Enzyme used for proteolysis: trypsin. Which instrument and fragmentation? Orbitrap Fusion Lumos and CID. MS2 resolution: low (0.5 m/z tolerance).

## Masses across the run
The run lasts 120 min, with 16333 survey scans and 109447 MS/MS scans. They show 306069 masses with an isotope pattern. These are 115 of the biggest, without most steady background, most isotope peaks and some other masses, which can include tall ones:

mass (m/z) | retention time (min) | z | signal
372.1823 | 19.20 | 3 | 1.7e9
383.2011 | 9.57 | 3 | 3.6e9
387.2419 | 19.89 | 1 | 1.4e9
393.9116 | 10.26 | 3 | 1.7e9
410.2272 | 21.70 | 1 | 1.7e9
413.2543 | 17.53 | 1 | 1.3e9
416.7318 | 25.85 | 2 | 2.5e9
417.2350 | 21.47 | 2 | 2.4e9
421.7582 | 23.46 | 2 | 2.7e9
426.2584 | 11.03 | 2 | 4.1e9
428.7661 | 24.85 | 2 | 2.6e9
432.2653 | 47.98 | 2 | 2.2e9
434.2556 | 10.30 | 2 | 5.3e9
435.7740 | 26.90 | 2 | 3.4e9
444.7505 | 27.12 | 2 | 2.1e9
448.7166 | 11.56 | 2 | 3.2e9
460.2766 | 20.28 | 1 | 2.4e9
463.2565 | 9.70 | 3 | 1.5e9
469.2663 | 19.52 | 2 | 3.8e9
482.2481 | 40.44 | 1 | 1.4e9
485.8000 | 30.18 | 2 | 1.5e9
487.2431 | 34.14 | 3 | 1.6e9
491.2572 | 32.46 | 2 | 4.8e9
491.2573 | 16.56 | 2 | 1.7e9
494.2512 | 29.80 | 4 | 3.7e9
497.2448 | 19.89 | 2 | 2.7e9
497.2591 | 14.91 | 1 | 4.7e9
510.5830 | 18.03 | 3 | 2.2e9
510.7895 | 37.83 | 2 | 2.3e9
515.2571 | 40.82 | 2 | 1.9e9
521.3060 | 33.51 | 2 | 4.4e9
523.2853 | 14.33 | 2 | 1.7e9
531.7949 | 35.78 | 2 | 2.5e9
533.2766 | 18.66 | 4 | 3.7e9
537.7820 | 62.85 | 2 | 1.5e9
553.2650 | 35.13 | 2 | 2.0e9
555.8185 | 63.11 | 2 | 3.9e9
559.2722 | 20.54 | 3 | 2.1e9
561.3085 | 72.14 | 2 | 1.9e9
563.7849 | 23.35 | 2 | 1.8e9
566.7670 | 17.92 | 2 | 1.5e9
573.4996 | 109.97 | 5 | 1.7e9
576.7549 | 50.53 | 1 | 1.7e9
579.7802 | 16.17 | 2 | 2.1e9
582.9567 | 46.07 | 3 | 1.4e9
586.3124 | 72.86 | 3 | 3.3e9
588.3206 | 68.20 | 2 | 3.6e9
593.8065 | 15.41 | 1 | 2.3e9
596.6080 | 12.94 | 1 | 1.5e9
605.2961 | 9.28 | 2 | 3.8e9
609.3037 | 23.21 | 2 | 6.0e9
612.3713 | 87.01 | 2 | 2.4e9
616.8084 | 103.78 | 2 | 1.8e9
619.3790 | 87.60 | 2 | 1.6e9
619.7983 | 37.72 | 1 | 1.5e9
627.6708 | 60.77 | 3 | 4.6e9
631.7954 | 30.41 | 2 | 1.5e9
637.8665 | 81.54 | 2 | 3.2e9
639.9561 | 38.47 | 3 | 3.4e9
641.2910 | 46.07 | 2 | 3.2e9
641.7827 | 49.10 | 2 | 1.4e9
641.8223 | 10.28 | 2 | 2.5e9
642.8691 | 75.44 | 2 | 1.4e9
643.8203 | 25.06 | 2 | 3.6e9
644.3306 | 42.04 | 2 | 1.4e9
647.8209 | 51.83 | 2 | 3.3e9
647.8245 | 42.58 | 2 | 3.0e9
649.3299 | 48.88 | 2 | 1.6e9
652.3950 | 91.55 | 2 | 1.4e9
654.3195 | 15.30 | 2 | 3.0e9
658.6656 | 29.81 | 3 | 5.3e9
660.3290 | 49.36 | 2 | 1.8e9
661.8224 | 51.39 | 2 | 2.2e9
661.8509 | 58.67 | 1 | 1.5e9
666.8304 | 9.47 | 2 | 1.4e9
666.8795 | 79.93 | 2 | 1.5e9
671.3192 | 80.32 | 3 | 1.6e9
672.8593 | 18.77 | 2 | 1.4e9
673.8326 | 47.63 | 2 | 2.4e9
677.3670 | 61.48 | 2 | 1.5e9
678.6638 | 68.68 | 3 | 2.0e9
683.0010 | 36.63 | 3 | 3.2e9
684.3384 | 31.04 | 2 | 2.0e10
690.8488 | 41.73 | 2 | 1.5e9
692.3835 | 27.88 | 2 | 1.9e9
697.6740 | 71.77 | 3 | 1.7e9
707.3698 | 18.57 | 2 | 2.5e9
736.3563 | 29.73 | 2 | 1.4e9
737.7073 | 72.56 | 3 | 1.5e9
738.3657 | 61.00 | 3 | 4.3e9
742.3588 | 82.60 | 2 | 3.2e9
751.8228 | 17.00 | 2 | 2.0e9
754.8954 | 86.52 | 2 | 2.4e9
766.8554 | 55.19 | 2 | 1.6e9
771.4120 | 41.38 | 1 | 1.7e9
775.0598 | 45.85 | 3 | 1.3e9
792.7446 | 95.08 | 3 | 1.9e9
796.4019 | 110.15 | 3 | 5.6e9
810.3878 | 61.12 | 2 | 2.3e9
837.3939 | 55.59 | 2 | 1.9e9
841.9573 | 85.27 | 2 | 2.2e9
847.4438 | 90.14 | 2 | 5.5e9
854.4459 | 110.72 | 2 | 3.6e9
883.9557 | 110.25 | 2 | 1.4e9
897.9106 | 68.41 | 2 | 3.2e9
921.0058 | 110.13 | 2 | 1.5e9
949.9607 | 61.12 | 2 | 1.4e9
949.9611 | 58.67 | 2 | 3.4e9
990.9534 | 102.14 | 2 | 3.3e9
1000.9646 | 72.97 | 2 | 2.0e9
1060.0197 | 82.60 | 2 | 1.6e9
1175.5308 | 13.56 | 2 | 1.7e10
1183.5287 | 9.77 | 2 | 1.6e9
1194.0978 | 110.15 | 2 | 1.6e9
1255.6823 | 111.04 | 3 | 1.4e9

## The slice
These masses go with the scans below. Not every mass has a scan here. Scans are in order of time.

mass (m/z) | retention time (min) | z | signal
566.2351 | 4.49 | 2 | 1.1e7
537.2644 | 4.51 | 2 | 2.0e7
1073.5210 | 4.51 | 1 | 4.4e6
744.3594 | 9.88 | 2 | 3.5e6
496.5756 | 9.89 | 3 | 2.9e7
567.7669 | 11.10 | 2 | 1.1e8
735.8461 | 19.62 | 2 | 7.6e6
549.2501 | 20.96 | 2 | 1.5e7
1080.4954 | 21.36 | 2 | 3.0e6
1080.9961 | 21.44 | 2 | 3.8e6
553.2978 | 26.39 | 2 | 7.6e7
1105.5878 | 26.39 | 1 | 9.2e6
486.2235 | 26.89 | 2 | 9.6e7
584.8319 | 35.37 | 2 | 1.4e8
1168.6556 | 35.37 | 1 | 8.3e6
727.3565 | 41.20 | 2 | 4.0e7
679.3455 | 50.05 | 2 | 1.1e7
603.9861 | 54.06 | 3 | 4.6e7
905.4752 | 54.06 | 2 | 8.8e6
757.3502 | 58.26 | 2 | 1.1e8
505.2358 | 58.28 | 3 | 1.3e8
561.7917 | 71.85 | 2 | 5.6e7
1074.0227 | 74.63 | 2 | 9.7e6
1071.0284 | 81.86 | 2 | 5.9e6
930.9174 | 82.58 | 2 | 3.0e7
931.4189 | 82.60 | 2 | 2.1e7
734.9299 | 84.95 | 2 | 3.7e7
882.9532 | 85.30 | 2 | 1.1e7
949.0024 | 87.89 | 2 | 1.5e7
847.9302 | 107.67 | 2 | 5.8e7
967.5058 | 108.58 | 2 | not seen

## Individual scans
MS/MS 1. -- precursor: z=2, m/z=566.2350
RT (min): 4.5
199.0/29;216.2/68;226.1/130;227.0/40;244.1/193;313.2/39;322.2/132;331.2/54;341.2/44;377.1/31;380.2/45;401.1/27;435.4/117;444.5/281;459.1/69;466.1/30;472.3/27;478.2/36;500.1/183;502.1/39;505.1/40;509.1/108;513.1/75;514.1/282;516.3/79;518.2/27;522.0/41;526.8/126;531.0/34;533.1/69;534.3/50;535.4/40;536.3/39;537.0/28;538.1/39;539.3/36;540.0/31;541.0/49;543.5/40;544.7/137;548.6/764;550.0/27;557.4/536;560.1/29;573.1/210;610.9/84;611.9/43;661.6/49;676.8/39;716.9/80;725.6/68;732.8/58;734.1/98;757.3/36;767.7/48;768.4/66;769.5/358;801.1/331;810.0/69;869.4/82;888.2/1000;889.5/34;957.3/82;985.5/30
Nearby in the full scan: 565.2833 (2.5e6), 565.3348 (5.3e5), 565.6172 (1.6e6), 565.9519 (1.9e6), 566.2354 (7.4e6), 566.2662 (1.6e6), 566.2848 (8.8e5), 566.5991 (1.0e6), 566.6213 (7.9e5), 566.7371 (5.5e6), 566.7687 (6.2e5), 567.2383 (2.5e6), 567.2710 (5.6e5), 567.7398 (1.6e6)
Matches:
1) NESC(+125.05)GGHFR 99%
Annotation: 322.2 -> y2, 459.1 -> y3, 573.1 -> y5, 801.1 -> y6, 888.2 -> y7, 444.5 -> y7 2+, 509.1 -> y8 2+, 244.1 -> b2, 810.0 -> b7, 957.3 -> b8, 500.1 -> y8-H2O 2+, 226.1 -> b2-H2O, 541.0 -> b4-H2O, 557.4 -> precursor-H2O 2+

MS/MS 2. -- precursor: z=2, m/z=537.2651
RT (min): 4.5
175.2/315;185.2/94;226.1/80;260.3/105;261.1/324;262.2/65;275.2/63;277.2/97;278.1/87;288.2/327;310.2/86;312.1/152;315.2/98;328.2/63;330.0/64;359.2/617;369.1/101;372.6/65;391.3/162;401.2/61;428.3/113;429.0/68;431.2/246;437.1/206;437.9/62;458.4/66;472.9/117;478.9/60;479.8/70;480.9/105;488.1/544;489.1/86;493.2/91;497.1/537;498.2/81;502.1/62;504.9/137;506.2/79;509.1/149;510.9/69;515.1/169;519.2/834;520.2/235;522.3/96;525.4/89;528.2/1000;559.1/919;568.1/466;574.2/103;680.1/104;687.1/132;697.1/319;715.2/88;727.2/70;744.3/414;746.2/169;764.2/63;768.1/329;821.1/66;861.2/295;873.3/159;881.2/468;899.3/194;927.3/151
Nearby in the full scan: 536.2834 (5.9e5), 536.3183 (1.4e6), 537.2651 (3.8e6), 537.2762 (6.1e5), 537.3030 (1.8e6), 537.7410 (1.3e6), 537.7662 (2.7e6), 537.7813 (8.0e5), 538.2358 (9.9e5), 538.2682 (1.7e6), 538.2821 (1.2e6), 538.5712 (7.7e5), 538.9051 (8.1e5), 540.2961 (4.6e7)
Matches:
1) EAEGQAEAIR 99%
Annotation: 175.2 -> y1, 288.2 -> y2, 359.2 -> y3, 488.1 -> y4, 559.1 -> y5, 744.3 -> y7, 372.6 -> y7 2+, 873.3 -> y8, 437.1 -> y8 2+, 472.9 -> y9 2+, 330.0 -> b3, 515.1 -> b5, 715.2 -> b7, 899.3 -> b9, 727.2 -> y7-NH3, 312.1 -> b3-H2O, 369.1 -> b4-H2O, 497.1 -> b5-H2O, 568.1 -> b6-H2O, 528.2 -> precursor-H2O 2+, 489.1 -> y4 iso1, 498.2 -> b5-H2O iso1

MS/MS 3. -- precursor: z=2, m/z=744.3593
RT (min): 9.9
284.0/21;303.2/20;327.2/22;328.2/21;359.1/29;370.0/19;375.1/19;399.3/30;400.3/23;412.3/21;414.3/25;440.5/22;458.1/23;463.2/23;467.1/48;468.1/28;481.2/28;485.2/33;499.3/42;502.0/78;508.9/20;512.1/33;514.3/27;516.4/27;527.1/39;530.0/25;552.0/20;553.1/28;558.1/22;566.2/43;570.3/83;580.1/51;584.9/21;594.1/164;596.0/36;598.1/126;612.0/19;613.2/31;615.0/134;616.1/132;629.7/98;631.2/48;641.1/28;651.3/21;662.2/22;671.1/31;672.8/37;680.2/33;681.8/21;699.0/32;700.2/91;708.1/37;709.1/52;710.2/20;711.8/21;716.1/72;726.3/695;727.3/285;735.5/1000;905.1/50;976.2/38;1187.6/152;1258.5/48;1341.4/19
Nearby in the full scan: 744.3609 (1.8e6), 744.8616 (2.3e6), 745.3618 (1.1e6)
Matches:
1) QTAPNAYTEHVEK 99%
Annotation: 375.1 -> y3, 641.1 -> y5, 905.1 -> y7, 1187.6 -> y10, 594.1 -> y10 2+, 1258.5 -> y11, 629.7 -> y11 2+, 680.2 -> y12 2+, 284.0 -> b3-NH3, 370.0 -> a4, 598.1 -> b11-NH3 2+ or b11-H2O 2+, 735.5 -> precursor-H2O 2+

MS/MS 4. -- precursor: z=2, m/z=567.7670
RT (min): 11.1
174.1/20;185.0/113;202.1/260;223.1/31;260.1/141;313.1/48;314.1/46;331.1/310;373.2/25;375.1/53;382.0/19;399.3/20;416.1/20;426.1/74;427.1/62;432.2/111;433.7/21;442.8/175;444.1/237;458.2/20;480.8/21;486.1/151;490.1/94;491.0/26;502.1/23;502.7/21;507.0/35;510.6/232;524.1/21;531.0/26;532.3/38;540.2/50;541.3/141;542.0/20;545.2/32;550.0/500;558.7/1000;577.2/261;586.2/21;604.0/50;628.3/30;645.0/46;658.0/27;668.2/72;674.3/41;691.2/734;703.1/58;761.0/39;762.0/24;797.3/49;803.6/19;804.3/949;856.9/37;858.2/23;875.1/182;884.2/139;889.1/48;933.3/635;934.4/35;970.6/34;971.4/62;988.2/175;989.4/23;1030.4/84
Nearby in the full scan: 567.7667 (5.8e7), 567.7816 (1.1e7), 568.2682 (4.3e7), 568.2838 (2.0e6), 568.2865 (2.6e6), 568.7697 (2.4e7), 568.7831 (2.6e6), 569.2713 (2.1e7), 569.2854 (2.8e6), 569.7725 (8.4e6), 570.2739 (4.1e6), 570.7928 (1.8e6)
Matches:
1) NSELNSDDIK 99%
Annotation: 260.1 -> y2, 375.1 -> y3, 490.1 -> y4, 577.2 -> y5, 691.2 -> y6, 804.3 -> y7, 933.3 -> y8, 510.6 -> y9 2+, 202.1 -> b2, 331.1 -> b3, 444.1 -> b4, 875.1 -> b8, 988.2 -> b9, 185.0 -> b2-NH3, 313.1 -> b3-H2O, 426.1 -> b4-H2O, 540.2 -> b5-H2O, 628.3 -> b6-NH3, 858.2 -> b8-NH3, 971.4 -> b9-NH3, 416.1 -> a4, 558.7 -> precursor-H2O 2+, 491.0 -> y4 iso1, 934.4 -> y8 iso1, 989.4 -> b9 iso1

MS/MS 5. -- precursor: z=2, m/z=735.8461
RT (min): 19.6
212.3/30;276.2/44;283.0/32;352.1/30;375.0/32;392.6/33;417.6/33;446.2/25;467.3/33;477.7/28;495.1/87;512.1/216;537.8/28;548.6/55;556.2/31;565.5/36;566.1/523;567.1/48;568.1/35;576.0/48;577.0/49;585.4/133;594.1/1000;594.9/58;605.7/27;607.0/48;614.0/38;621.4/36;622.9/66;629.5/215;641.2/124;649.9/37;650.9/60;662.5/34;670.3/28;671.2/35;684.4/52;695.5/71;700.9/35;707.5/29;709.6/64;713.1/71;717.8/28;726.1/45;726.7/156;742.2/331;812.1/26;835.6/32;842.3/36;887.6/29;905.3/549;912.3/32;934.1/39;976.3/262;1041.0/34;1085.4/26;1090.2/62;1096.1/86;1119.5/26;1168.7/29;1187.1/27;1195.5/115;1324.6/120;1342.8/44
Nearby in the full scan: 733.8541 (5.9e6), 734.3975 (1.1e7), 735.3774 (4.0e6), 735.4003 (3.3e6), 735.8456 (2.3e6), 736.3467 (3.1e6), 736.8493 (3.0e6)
Compared with scan 3, the neutral mass is about 17.03 Da lighter. Recurring here: that scan's y3, y5, y7, y10 2+ and y11 2+.
Matches:
1) (-17.03)-QTAPNAYTEHVEK 99%
Annotation: 375.0 -> y3, 512.1 -> y4, 641.2 -> y5, 742.2 -> y6, 905.3 -> y7, 976.3 -> y8, 594.1 -> y10 2+, 629.5 -> y11 2+, 495.1 -> b5, 566.1 -> b6, 1195.5 -> b11, 1324.6 -> b12, 585.4 -> y10-H2O 2+, 812.1 -> b8-H2O, 726.7 -> precursor-H2O 2+, 567.1 -> b6 iso1

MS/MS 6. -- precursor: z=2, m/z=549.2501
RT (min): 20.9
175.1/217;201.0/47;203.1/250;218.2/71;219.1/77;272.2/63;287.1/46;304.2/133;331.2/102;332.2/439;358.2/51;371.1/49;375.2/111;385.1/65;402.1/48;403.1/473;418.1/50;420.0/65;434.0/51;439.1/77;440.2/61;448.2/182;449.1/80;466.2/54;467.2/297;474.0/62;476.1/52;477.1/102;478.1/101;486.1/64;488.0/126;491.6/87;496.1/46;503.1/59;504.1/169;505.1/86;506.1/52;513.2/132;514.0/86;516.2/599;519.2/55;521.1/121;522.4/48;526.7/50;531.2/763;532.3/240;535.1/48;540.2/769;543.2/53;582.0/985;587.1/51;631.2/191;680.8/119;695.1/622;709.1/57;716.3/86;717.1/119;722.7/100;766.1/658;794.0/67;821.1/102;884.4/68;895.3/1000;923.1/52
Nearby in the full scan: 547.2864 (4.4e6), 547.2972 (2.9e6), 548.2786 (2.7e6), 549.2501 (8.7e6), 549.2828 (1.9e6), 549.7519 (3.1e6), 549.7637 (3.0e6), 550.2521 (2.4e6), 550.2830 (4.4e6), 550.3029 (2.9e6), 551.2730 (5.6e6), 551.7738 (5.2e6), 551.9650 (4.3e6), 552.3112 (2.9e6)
Matches:
1) AMEAIDYER 99%
Annotation: 467.2 -> y3, 582.0 -> y4, 695.1 -> y5, 766.1 -> y6, 895.3 -> y7, 448.2 -> y7 2+, 203.1 -> b2, 332.2 -> b3, 403.1 -> b4, 516.2 -> b5, 631.2 -> b6, 287.1 -> y2-NH3, 385.1 -> b4-H2O, 175.1 -> y1 or a2, 304.2 -> y2 or a3, 540.2 -> precursor-H2O 2+

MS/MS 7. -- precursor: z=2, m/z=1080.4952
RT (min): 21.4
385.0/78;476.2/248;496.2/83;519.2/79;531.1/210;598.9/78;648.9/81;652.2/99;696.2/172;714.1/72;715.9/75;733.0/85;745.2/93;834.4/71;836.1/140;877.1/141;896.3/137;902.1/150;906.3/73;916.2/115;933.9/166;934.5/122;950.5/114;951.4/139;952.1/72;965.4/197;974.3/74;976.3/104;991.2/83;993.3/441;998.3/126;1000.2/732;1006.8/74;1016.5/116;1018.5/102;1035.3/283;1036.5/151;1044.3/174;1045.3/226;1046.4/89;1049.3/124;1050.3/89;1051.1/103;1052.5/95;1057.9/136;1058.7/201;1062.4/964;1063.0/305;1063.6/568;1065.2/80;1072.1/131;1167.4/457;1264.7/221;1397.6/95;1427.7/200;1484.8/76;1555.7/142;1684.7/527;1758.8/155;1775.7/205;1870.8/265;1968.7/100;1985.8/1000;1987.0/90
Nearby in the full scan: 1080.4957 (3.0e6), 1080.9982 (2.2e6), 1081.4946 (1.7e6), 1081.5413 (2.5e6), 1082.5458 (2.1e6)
Matches:
1) RVEQYSTEATVYQEGEDR 99%
Annotation: 476.2 -> y4, 896.3 -> y7, 1167.4 -> y10, 648.9 -> y11 2+, 1397.6 -> y12, 1484.8 -> y13, 1775.7 -> y15, 385.0 -> b3, 993.3 -> b8, 1264.7 -> b11, 1427.7 -> b12, 1555.7 -> b13, 1684.7 -> b14, 1870.8 -> b16, 1985.8 -> b17, 1758.8 -> y15-NH3, 496.2 -> b4-NH3, 976.3 -> b8-NH3, 1968.7 -> b17-NH3, 965.4 -> a8, 1987.0 -> b17 iso1

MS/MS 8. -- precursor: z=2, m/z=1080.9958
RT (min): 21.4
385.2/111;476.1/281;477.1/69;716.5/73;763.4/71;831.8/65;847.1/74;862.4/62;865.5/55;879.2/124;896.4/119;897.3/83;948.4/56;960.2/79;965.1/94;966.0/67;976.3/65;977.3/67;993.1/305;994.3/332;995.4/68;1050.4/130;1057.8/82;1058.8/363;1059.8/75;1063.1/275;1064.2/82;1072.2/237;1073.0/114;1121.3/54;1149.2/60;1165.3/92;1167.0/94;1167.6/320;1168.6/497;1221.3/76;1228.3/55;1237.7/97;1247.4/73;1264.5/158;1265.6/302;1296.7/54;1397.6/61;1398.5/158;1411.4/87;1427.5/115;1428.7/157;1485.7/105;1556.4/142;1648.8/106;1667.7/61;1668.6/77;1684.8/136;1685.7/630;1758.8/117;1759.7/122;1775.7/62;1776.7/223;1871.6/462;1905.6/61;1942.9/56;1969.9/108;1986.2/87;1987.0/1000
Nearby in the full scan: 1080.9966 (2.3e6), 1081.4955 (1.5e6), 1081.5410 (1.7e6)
Matches:
1) RVEQYSTEATVYQEGEDR as its M+1 isotope 95%
Annotation: 476.1 -> y4, 896.4 -> y7, 1167.6 -> y10, 1397.6 -> y12, 1775.7 -> y15, 385.2 -> b3, 763.4 -> b6, 1165.3 -> b10, 1264.5 -> b11, 1427.5 -> b12, 1684.8 -> b14, 977.3 -> y8-H2O, 1149.2 -> y10-H2O, 1758.8 -> y15-NH3, 847.1 -> b7-NH3, 976.3 -> b8-NH3, 1247.4 -> b11-NH3, 1667.7 -> b14-NH3, 879.2 -> y7-NH3 or y15-H2O 2+, 993.1 -> b8 or b17 2+, 477.1 -> y4 iso1, 897.3 -> y7 iso1, 1668.6 -> b14-NH3 iso1, 1759.7 -> y15-NH3 iso1

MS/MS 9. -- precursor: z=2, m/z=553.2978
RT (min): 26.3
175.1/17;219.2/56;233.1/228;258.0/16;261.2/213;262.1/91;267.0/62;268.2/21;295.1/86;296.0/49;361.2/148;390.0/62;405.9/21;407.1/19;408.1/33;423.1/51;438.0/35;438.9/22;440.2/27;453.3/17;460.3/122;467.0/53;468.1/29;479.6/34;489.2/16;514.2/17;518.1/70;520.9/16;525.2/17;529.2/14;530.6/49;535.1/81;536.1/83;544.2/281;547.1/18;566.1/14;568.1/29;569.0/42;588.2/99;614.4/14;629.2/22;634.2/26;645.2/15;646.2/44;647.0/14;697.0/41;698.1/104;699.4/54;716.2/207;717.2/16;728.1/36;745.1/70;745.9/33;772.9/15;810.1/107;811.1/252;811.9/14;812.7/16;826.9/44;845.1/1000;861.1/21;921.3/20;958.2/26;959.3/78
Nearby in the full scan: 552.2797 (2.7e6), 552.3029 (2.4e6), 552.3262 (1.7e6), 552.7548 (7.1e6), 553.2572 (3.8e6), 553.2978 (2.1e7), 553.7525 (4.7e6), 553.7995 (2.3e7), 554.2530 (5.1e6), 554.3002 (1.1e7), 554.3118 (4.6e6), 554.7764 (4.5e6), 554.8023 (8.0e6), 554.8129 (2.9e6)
Matches:
1) FLEQQVVDK 99%
Annotation: 361.2 -> y3, 460.3 -> y4, 588.2 -> y5, 295.1 -> y5 2+, 716.2 -> y6, 845.1 -> y7, 423.1 -> y7 2+, 479.6 -> y8 2+, 261.2 -> b2, 390.0 -> b3, 518.1 -> b4, 646.2 -> b5, 745.1 -> b6, 959.3 -> b8, 698.1 -> y6-H2O, 629.2 -> b5-NH3, 728.1 -> b6-NH3, 233.1 -> a2, 544.2 -> precursor-H2O 2+, 647.0 -> b5 iso1, 717.2 -> y6 iso1, 745.9 -> b6 iso1

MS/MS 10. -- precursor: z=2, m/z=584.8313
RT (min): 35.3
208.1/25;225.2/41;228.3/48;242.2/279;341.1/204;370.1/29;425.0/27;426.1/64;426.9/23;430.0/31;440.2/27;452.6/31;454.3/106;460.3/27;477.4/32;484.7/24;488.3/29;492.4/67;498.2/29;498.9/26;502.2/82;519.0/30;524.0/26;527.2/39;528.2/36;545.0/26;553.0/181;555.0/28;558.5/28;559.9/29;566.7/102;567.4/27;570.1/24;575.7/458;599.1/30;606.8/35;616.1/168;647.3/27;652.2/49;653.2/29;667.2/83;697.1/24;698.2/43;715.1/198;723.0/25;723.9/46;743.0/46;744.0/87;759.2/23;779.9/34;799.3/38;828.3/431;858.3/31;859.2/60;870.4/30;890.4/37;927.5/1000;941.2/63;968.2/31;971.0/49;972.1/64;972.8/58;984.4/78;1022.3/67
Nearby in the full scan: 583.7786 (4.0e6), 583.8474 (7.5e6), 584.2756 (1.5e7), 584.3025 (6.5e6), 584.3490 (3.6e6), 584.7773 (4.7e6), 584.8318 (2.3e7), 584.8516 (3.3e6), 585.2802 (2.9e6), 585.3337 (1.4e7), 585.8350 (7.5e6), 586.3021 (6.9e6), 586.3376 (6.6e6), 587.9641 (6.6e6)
Matches:
1) IQVIVNPEEK 99%
Annotation: 502.2 -> y4, 616.1 -> y5, 715.1 -> y6, 828.3 -> y7, 927.5 -> y8, 242.2 -> b2, 341.1 -> b3, 454.3 -> b4, 553.0 -> b5, 667.2 -> b6, 1022.3 -> b9, 599.1 -> y5-NH3, 697.1 -> y6-H2O, 698.2 -> y6-NH3, 426.1 -> a4, 575.7 -> precursor-H2O 2+

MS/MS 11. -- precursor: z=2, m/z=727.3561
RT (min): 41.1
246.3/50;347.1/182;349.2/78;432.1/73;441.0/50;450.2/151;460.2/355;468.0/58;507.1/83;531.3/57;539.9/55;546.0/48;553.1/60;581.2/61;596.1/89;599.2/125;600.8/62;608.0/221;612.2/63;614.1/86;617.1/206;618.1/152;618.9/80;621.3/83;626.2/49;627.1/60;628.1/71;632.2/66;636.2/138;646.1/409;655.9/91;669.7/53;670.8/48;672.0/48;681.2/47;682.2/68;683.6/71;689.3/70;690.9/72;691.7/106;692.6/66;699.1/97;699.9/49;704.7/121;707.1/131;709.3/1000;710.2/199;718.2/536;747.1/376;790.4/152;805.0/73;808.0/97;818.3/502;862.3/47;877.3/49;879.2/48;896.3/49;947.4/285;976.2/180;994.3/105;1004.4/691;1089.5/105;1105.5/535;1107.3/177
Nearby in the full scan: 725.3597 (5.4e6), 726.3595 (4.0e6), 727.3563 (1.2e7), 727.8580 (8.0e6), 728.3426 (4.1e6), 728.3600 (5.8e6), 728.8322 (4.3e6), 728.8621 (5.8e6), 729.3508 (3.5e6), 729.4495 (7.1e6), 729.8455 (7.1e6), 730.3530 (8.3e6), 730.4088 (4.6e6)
Matches:
1) YGQTGEATWLTAR 99%
Annotation: 347.1 -> y3, 460.2 -> y4, 646.1 -> y5, 747.1 -> y6, 818.3 -> y7, 947.4 -> y8, 1004.4 -> y9, 1105.5 -> y10, 553.1 -> y10 2+, 617.1 -> y11 2+, 349.2 -> b3, 450.2 -> b4, 507.1 -> b5, 636.2 -> b6, 707.1 -> b7, 994.3 -> b9, 1107.3 -> b10, 432.1 -> b4-H2O, 976.2 -> b9-H2O, 718.2 -> precursor-H2O 2+

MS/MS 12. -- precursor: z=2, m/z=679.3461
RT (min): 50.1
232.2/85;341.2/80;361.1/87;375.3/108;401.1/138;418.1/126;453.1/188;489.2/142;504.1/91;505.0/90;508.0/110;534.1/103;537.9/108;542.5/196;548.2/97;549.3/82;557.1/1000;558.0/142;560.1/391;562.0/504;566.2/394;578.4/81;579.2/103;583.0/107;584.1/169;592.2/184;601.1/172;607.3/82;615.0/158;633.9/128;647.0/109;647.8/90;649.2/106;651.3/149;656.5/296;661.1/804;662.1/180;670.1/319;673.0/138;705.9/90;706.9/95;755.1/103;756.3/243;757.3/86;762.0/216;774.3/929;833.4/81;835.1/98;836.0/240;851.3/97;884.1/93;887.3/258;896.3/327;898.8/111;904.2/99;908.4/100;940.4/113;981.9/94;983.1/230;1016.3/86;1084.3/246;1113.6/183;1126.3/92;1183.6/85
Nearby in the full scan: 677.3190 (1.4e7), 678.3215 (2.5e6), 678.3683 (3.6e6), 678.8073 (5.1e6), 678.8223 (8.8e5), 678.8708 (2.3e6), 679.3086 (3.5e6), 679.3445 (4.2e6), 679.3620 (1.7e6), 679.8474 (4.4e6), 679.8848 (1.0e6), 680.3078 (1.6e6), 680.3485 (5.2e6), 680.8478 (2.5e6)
Matches:
1) EDPEITIAAGVDK 99%
Annotation: 361.1 -> y3, 418.1 -> y4, 489.2 -> y5, 560.1 -> y6, 774.3 -> y8, 887.3 -> y9, 1016.3 -> y10, 557.1 -> y11 2+, 584.1 -> b5, 940.4 -> b9, 756.3 -> y8-H2O, 453.1 -> b4-H2O, 566.2 -> b5-H2O, 851.3 -> b8-H2O, 670.1 -> precursor-H2O 2+

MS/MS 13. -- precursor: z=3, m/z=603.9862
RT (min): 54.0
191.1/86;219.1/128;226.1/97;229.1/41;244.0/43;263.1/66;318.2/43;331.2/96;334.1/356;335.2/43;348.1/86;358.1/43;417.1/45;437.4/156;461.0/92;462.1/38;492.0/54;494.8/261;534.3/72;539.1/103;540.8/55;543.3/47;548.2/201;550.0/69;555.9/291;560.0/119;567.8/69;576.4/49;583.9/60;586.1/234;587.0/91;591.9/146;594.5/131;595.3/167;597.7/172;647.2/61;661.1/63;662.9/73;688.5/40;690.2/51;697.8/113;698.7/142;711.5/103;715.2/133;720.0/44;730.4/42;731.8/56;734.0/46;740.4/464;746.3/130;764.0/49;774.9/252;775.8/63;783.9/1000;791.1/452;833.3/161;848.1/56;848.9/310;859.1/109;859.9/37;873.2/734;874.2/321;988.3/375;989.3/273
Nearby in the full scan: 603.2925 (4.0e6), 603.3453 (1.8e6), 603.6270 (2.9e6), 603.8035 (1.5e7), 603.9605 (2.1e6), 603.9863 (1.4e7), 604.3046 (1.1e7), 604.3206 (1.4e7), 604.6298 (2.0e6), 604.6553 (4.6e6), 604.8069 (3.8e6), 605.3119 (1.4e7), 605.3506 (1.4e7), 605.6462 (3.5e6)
Matches:
1) GSVSGTQLHDILGQVGNK 99%
Annotation: 318.2 -> y3, 417.1 -> y4, 715.2 -> y7, 540.8 -> y10 2+, 597.7 -> y11 2+, 740.4 -> y14 2+, 783.9 -> y15 2+, 833.3 -> y16 2+, 331.2 -> b4, 730.4 -> b8, 492.0 -> b10 2+, 548.2 -> b11 2+, 697.8 -> b14 2+, 226.1 -> b3-H2O

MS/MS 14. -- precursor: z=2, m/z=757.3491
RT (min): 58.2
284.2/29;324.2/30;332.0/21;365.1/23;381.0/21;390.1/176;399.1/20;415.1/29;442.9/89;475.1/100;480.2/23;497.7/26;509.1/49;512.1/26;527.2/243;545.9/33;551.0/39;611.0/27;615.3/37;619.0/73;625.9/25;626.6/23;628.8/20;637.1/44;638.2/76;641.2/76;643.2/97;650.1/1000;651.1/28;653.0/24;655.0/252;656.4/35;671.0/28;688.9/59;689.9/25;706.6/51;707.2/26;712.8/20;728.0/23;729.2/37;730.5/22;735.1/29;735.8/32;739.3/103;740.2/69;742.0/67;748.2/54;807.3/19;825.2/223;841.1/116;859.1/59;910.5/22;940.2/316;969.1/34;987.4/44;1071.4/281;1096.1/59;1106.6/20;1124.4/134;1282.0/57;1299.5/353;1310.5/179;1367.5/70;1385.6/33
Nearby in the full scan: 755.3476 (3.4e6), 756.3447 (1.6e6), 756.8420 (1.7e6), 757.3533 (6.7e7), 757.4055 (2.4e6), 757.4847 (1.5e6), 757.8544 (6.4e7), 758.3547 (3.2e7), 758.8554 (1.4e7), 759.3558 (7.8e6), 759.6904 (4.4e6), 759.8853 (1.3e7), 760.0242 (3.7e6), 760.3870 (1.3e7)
Matches:
1) TLC(+125.05)MDAVQHWGK 99%
Annotation: 390.1 -> y3, 527.2 -> y4, 655.0 -> y5, 825.2 -> y7, 940.2 -> y8, 1071.4 -> y9, 1299.5 -> y10, 650.1 -> y10 2+, 442.9 -> b3, 688.9 -> b5, 859.1 -> b7, 987.4 -> b8, 1124.4 -> b9, 1310.5 -> b10, 1367.5 -> b11, 509.1 -> y4-H2O, 638.2 -> y5-NH3, 807.3 -> y7-H2O, 671.0 -> b5-H2O, 841.1 -> b7-H2O, 415.1 -> a3, 748.2 -> precursor-H2O 2+, 689.9 -> b5 iso1

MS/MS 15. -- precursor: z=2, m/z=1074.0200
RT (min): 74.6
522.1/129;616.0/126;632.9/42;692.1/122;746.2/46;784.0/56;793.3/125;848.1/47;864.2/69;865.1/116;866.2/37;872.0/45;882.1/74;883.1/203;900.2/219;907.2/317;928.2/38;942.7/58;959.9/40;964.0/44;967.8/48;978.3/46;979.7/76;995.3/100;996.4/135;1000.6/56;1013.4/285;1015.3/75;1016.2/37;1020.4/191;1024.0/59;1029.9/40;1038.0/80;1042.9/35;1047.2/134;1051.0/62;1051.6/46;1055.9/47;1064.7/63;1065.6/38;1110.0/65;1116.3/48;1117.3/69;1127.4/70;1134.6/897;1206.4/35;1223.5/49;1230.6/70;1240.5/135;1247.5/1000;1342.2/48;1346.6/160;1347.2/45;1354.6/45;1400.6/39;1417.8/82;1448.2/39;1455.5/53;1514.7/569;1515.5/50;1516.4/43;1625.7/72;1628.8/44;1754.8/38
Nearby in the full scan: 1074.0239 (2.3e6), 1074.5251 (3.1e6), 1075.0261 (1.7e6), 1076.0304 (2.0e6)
Matches:
1) TSSENNPAVININTGIESMR 99%
Annotation: 522.1 -> y4, 692.1 -> y6, 793.3 -> y7, 907.2 -> y8, 1020.4 -> y9, 1134.6 -> y10, 1247.5 -> y11, 1346.6 -> y12, 1417.8 -> y13, 1514.7 -> y14, 1628.8 -> y15, 872.0 -> y16 2+, 900.2 -> b9, 1013.4 -> b10, 1127.4 -> b11, 1240.5 -> b12, 1354.6 -> b13, 1455.5 -> b14, 1625.7 -> b16, 1754.8 -> b17, 1117.3 -> y10-NH3, 1230.6 -> y11-NH3, 1400.6 -> y13-NH3, 616.0 -> b6-NH3, 995.3 -> b10-H2O, 996.4 -> b10-NH3, 1223.5 -> b12-NH3, 1515.5 -> y14 iso1

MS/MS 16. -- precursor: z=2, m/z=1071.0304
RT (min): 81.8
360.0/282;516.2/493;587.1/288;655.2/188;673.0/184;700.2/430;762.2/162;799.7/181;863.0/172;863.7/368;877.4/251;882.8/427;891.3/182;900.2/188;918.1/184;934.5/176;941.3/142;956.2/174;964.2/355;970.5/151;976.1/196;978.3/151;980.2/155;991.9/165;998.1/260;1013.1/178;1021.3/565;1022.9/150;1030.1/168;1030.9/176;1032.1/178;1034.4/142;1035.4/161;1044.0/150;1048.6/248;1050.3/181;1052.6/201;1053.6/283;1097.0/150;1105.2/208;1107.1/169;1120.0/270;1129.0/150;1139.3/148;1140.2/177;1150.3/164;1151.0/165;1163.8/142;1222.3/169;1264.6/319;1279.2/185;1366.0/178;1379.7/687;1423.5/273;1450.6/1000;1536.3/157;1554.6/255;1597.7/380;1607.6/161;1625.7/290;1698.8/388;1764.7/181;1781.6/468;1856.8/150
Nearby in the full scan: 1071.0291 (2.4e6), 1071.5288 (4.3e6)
Matches:
1) NVASATFADNESAYLAGVAAAK 99%
Annotation: 360.0 -> y4, 516.2 -> y6, 587.1 -> y7, 700.2 -> y8, 863.7 -> y9, 934.5 -> y10, 1021.3 -> y11, 1150.3 -> y12, 1264.6 -> y13, 1379.7 -> y14, 1450.6 -> y15, 1597.7 -> y16, 1698.8 -> y17, 1856.8 -> y19, 964.2 -> y20 2+, 762.2 -> b8, 877.4 -> b9, 1554.6 -> b15, 1625.7 -> b16, 1781.6 -> b18, 1423.5 -> b14-H2O, 1607.6 -> b16-H2O, 1764.7 -> b18-NH3

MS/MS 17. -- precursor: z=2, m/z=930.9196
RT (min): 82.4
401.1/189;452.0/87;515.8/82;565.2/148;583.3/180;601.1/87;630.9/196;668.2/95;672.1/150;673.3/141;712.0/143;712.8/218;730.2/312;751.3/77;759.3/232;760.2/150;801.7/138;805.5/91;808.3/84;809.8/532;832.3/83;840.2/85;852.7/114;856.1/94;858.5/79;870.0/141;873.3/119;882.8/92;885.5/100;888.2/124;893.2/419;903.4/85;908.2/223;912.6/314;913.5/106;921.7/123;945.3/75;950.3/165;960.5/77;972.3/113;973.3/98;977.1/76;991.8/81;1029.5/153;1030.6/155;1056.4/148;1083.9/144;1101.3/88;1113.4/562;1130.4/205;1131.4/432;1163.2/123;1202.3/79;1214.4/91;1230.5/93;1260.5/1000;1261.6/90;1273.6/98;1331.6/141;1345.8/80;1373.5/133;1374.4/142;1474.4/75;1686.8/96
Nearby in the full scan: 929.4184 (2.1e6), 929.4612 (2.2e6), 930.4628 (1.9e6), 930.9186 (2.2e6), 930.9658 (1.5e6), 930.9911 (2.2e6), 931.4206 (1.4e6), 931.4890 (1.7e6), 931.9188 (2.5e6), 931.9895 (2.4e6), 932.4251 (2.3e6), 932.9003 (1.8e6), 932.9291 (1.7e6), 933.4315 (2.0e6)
Matches:
1) EEGATIFGYYVDDPER 99%
Annotation: 401.1 -> y3, 730.2 -> y6, 893.2 -> y7, 1056.4 -> y8, 1113.4 -> y9, 1260.5 -> y10, 630.9 -> y10 2+, 1373.5 -> y11, 1474.4 -> y12, 801.7 -> y14 2+, 601.1 -> b6, 1131.4 -> b10, 1230.5 -> b11, 1686.8 -> b15, 583.3 -> b6-H2O, 950.3 -> b9-H2O, 921.7 -> precursor-H2O 2+, 1261.6 -> y10 iso1, 1374.4 -> y11 iso1

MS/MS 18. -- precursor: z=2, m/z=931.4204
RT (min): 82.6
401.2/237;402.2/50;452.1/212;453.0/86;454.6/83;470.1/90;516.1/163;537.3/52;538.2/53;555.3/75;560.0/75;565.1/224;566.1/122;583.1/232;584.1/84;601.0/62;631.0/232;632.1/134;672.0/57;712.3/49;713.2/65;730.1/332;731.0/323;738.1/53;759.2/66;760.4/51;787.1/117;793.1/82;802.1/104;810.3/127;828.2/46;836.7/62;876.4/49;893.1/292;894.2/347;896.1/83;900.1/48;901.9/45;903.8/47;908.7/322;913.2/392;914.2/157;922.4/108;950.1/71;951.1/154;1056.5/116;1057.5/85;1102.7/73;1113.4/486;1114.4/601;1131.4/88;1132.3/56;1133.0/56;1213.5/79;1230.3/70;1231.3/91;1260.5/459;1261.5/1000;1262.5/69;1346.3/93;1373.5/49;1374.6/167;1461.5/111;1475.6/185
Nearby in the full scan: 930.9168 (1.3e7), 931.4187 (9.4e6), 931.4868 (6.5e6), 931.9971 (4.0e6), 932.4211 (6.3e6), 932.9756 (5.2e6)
Matches:
1) EEGATIFGYYVDDPER as its M+1 isotope 99%
Annotation: 401.2 -> y3, 516.1 -> y4, 730.1 -> y6, 893.1 -> y7, 1056.5 -> y8, 1113.4 -> y9, 1260.5 -> y10, 1373.5 -> y11, 738.1 -> y12 2+, 802.1 -> y14 2+, 601.0 -> b6, 1131.4 -> b10, 1230.3 -> b11, 712.3 -> y6-H2O, 713.2 -> y6-NH3, 470.1 -> b5-H2O, 583.1 -> b6-H2O, 787.1 -> b8-H2O, 1213.5 -> b11-NH3, 631.0 -> y5 or y10 2+, 402.2 -> y3 iso1, 584.1 -> b6-H2O iso1, 1057.5 -> y8 iso1, 1132.3 -> b10 iso1

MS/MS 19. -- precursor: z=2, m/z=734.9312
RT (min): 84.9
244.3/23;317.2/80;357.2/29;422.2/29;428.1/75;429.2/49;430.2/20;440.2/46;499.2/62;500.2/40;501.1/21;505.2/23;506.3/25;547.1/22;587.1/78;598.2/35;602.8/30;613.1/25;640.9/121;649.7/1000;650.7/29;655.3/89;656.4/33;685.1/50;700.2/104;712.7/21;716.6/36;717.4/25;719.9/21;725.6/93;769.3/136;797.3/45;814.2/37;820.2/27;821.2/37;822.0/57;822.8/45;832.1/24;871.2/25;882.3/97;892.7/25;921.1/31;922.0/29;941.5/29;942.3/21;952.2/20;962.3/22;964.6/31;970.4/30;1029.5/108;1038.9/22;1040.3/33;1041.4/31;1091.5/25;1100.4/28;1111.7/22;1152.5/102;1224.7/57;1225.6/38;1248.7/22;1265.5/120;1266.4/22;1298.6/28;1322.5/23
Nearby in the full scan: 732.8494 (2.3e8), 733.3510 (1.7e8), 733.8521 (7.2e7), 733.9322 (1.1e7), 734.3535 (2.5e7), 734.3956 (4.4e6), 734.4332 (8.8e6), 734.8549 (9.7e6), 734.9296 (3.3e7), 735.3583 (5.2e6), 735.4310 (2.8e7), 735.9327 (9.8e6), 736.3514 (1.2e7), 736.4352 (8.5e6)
Matches:
1) VAPTAFINGPAIIGK 99%
Annotation: 317.2 -> y3, 598.2 -> y6, 655.3 -> y7, 769.3 -> y8, 882.3 -> y9, 1029.5 -> y10, 1100.4 -> y11, 1298.6 -> y13, 649.7 -> y13 2+, 440.2 -> b5, 587.1 -> b6, 700.2 -> b7, 814.2 -> b8, 871.2 -> b9, 1152.5 -> b12, 1265.5 -> b13, 1322.5 -> b14, 640.9 -> y13-H2O 2+, 422.2 -> b5-H2O, 797.3 -> b8-NH3, 1248.7 -> b13-NH3, 725.6 -> precursor-H2O 2+, 656.4 -> y7 iso1, 1266.4 -> b13 iso1

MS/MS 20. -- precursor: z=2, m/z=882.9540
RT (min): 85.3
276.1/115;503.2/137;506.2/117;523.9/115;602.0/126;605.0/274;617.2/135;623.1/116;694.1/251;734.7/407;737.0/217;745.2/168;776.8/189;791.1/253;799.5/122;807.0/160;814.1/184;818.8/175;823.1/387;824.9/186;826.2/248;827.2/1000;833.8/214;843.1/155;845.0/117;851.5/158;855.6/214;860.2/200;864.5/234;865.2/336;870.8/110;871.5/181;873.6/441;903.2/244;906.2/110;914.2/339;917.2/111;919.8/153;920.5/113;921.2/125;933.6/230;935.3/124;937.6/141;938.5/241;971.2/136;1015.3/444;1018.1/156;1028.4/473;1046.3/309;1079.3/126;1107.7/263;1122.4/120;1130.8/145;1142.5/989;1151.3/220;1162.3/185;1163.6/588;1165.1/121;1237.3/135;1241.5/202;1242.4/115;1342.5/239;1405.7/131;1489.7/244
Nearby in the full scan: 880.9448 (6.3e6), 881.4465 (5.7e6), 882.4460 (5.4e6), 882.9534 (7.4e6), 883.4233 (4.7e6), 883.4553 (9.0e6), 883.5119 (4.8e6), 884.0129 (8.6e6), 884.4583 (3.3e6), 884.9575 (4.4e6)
Matches:
1) FQFTVNGGSPLNNITR 99%
Annotation: 503.2 -> y4, 617.2 -> y5, 827.2 -> y7, 914.2 -> y8, 971.2 -> y9, 1028.4 -> y10, 1142.5 -> y11, 1241.5 -> y12, 1342.5 -> y13, 623.1 -> b5, 506.2 -> b4-H2O, 605.0 -> b5-H2O, 920.5 -> b9-H2O, 921.2 -> b9-NH3, 276.1 -> y2 or b2, 1489.7 -> y14 or b14, 873.6 -> precursor-H2O 2+, 1242.4 -> y12 iso1

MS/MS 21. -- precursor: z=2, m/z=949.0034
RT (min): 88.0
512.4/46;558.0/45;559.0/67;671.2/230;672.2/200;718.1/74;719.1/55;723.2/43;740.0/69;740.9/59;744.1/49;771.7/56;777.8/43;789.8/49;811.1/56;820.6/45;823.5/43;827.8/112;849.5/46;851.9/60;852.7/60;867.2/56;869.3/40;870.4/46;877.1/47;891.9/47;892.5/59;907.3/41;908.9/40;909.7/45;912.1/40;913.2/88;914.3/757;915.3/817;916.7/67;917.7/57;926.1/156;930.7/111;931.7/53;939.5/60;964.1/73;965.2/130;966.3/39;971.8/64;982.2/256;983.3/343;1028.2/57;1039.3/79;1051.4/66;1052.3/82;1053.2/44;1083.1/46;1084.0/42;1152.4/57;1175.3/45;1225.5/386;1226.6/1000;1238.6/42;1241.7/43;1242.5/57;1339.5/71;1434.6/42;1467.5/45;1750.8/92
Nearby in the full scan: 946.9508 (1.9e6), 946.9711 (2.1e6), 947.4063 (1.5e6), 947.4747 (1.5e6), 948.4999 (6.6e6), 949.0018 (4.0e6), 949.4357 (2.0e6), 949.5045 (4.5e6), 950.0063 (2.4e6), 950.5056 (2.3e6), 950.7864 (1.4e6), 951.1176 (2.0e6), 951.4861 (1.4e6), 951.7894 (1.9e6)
Matches:
1) IEADELPTIPVGNSEALK as its M+1 isotope 90%
Annotation: 914.3 -> y9, 1225.5 -> y12, 827.8 -> y16 2+, 891.9 -> y17 2+, 558.0 -> b5, 671.2 -> b6, 869.3 -> b8, 982.2 -> b9, 1051.4 -> a10, 939.5 -> precursor-H2O 2+

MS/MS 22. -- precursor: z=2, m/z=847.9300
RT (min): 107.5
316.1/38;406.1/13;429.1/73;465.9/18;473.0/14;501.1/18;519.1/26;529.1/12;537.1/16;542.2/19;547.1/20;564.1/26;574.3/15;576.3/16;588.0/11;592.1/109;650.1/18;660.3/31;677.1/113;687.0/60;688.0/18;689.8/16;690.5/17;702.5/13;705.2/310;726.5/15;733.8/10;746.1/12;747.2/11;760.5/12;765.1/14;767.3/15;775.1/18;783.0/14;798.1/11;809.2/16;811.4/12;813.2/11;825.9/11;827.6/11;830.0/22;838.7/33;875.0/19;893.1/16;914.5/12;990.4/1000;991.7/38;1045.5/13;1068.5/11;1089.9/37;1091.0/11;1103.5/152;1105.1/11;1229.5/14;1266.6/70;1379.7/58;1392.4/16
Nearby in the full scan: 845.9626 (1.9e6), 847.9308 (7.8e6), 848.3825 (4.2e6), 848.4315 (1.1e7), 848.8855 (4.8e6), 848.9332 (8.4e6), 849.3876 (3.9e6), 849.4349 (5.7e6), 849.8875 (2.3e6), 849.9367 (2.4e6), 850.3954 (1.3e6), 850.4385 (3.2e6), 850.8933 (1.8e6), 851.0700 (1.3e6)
Matches:
1) WELYIPQDLAYGAR 99%
Annotation: 990.4 -> y9, 1103.5 -> y10, 1266.6 -> y11, 1379.7 -> y12, 316.1 -> b2, 429.1 -> b3, 592.1 -> b4, 705.2 -> b5, 519.1 -> y5-H2O, 564.1 -> a4, 677.1 -> a5, 838.7 -> precursor-H2O 2+

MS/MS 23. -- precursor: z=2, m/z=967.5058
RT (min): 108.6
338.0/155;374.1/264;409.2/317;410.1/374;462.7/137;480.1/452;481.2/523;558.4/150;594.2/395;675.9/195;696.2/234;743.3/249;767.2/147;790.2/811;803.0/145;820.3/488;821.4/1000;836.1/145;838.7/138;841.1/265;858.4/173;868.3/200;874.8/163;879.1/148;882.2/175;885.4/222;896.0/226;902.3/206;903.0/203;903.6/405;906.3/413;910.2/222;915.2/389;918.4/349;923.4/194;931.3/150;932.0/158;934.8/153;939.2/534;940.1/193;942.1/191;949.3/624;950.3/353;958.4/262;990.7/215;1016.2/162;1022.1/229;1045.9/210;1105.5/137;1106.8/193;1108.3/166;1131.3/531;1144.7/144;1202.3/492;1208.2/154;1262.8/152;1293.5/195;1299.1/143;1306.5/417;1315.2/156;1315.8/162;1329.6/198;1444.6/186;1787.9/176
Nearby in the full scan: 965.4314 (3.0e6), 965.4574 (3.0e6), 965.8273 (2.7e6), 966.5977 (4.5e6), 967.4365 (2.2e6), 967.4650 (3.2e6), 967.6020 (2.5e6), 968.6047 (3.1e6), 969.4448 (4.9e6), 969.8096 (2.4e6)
Matches:
1) TTTTTLIADILNADGQSAK 99%
Annotation: 790.2 -> y8, 903.6 -> y9, 1016.2 -> y10, 1131.3 -> y11, 1202.3 -> y12, 1315.8 -> y13, 918.4 -> b9, 1144.7 -> b11, 1329.6 -> b13, 1444.6 -> b14, 1787.9 -> b18, 885.4 -> y9-H2O, 958.4 -> precursor-H2O 2+

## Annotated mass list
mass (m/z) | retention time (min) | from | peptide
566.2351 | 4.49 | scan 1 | NESC(+125.05)GGHFR
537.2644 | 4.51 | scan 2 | EAEGQAEAIR
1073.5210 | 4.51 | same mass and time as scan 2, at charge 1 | EAEGQAEAIR
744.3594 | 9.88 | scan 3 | QTAPNAYTEHVEK
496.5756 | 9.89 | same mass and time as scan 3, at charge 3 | QTAPNAYTEHVEK
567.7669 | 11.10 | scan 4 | NSELNSDDIK
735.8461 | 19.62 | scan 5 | (-17.03)-QTAPNAYTEHVEK
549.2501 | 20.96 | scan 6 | AMEAIDYER
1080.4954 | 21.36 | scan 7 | RVEQYSTEATVYQEGEDR
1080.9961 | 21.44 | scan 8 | RVEQYSTEATVYQEGEDR as its M+1 isotope
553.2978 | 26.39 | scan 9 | FLEQQVVDK
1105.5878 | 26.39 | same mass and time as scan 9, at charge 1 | FLEQQVVDK
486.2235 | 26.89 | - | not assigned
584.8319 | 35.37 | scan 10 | IQVIVNPEEK
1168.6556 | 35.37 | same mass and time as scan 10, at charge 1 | IQVIVNPEEK
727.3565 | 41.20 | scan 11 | YGQTGEATWLTAR
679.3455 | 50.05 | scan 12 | EDPEITIAAGVDK
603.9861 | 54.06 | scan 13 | GSVSGTQLHDILGQVGNK
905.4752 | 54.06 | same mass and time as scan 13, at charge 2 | GSVSGTQLHDILGQVGNK
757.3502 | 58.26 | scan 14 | TLC(+125.05)MDAVQHWGK
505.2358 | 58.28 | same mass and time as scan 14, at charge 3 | TLC(+125.05)MDAVQHWGK
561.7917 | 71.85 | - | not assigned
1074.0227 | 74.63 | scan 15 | TSSENNPAVININTGIESMR
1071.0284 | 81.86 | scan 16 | NVASATFADNESAYLAGVAAAK
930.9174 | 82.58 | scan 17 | EEGATIFGYYVDDPER
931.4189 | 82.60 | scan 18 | EEGATIFGYYVDDPER as its M+1 isotope
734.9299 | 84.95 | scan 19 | VAPTAFINGPAIIGK
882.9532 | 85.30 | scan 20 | FQFTVNGGSPLNNITR
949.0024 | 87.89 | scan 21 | IEADELPTIPVGNSEALK as its M+1 isotope
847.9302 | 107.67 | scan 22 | WELYIPQDLAYGAR
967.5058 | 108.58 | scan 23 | TTTTTLIADILNADGQSAK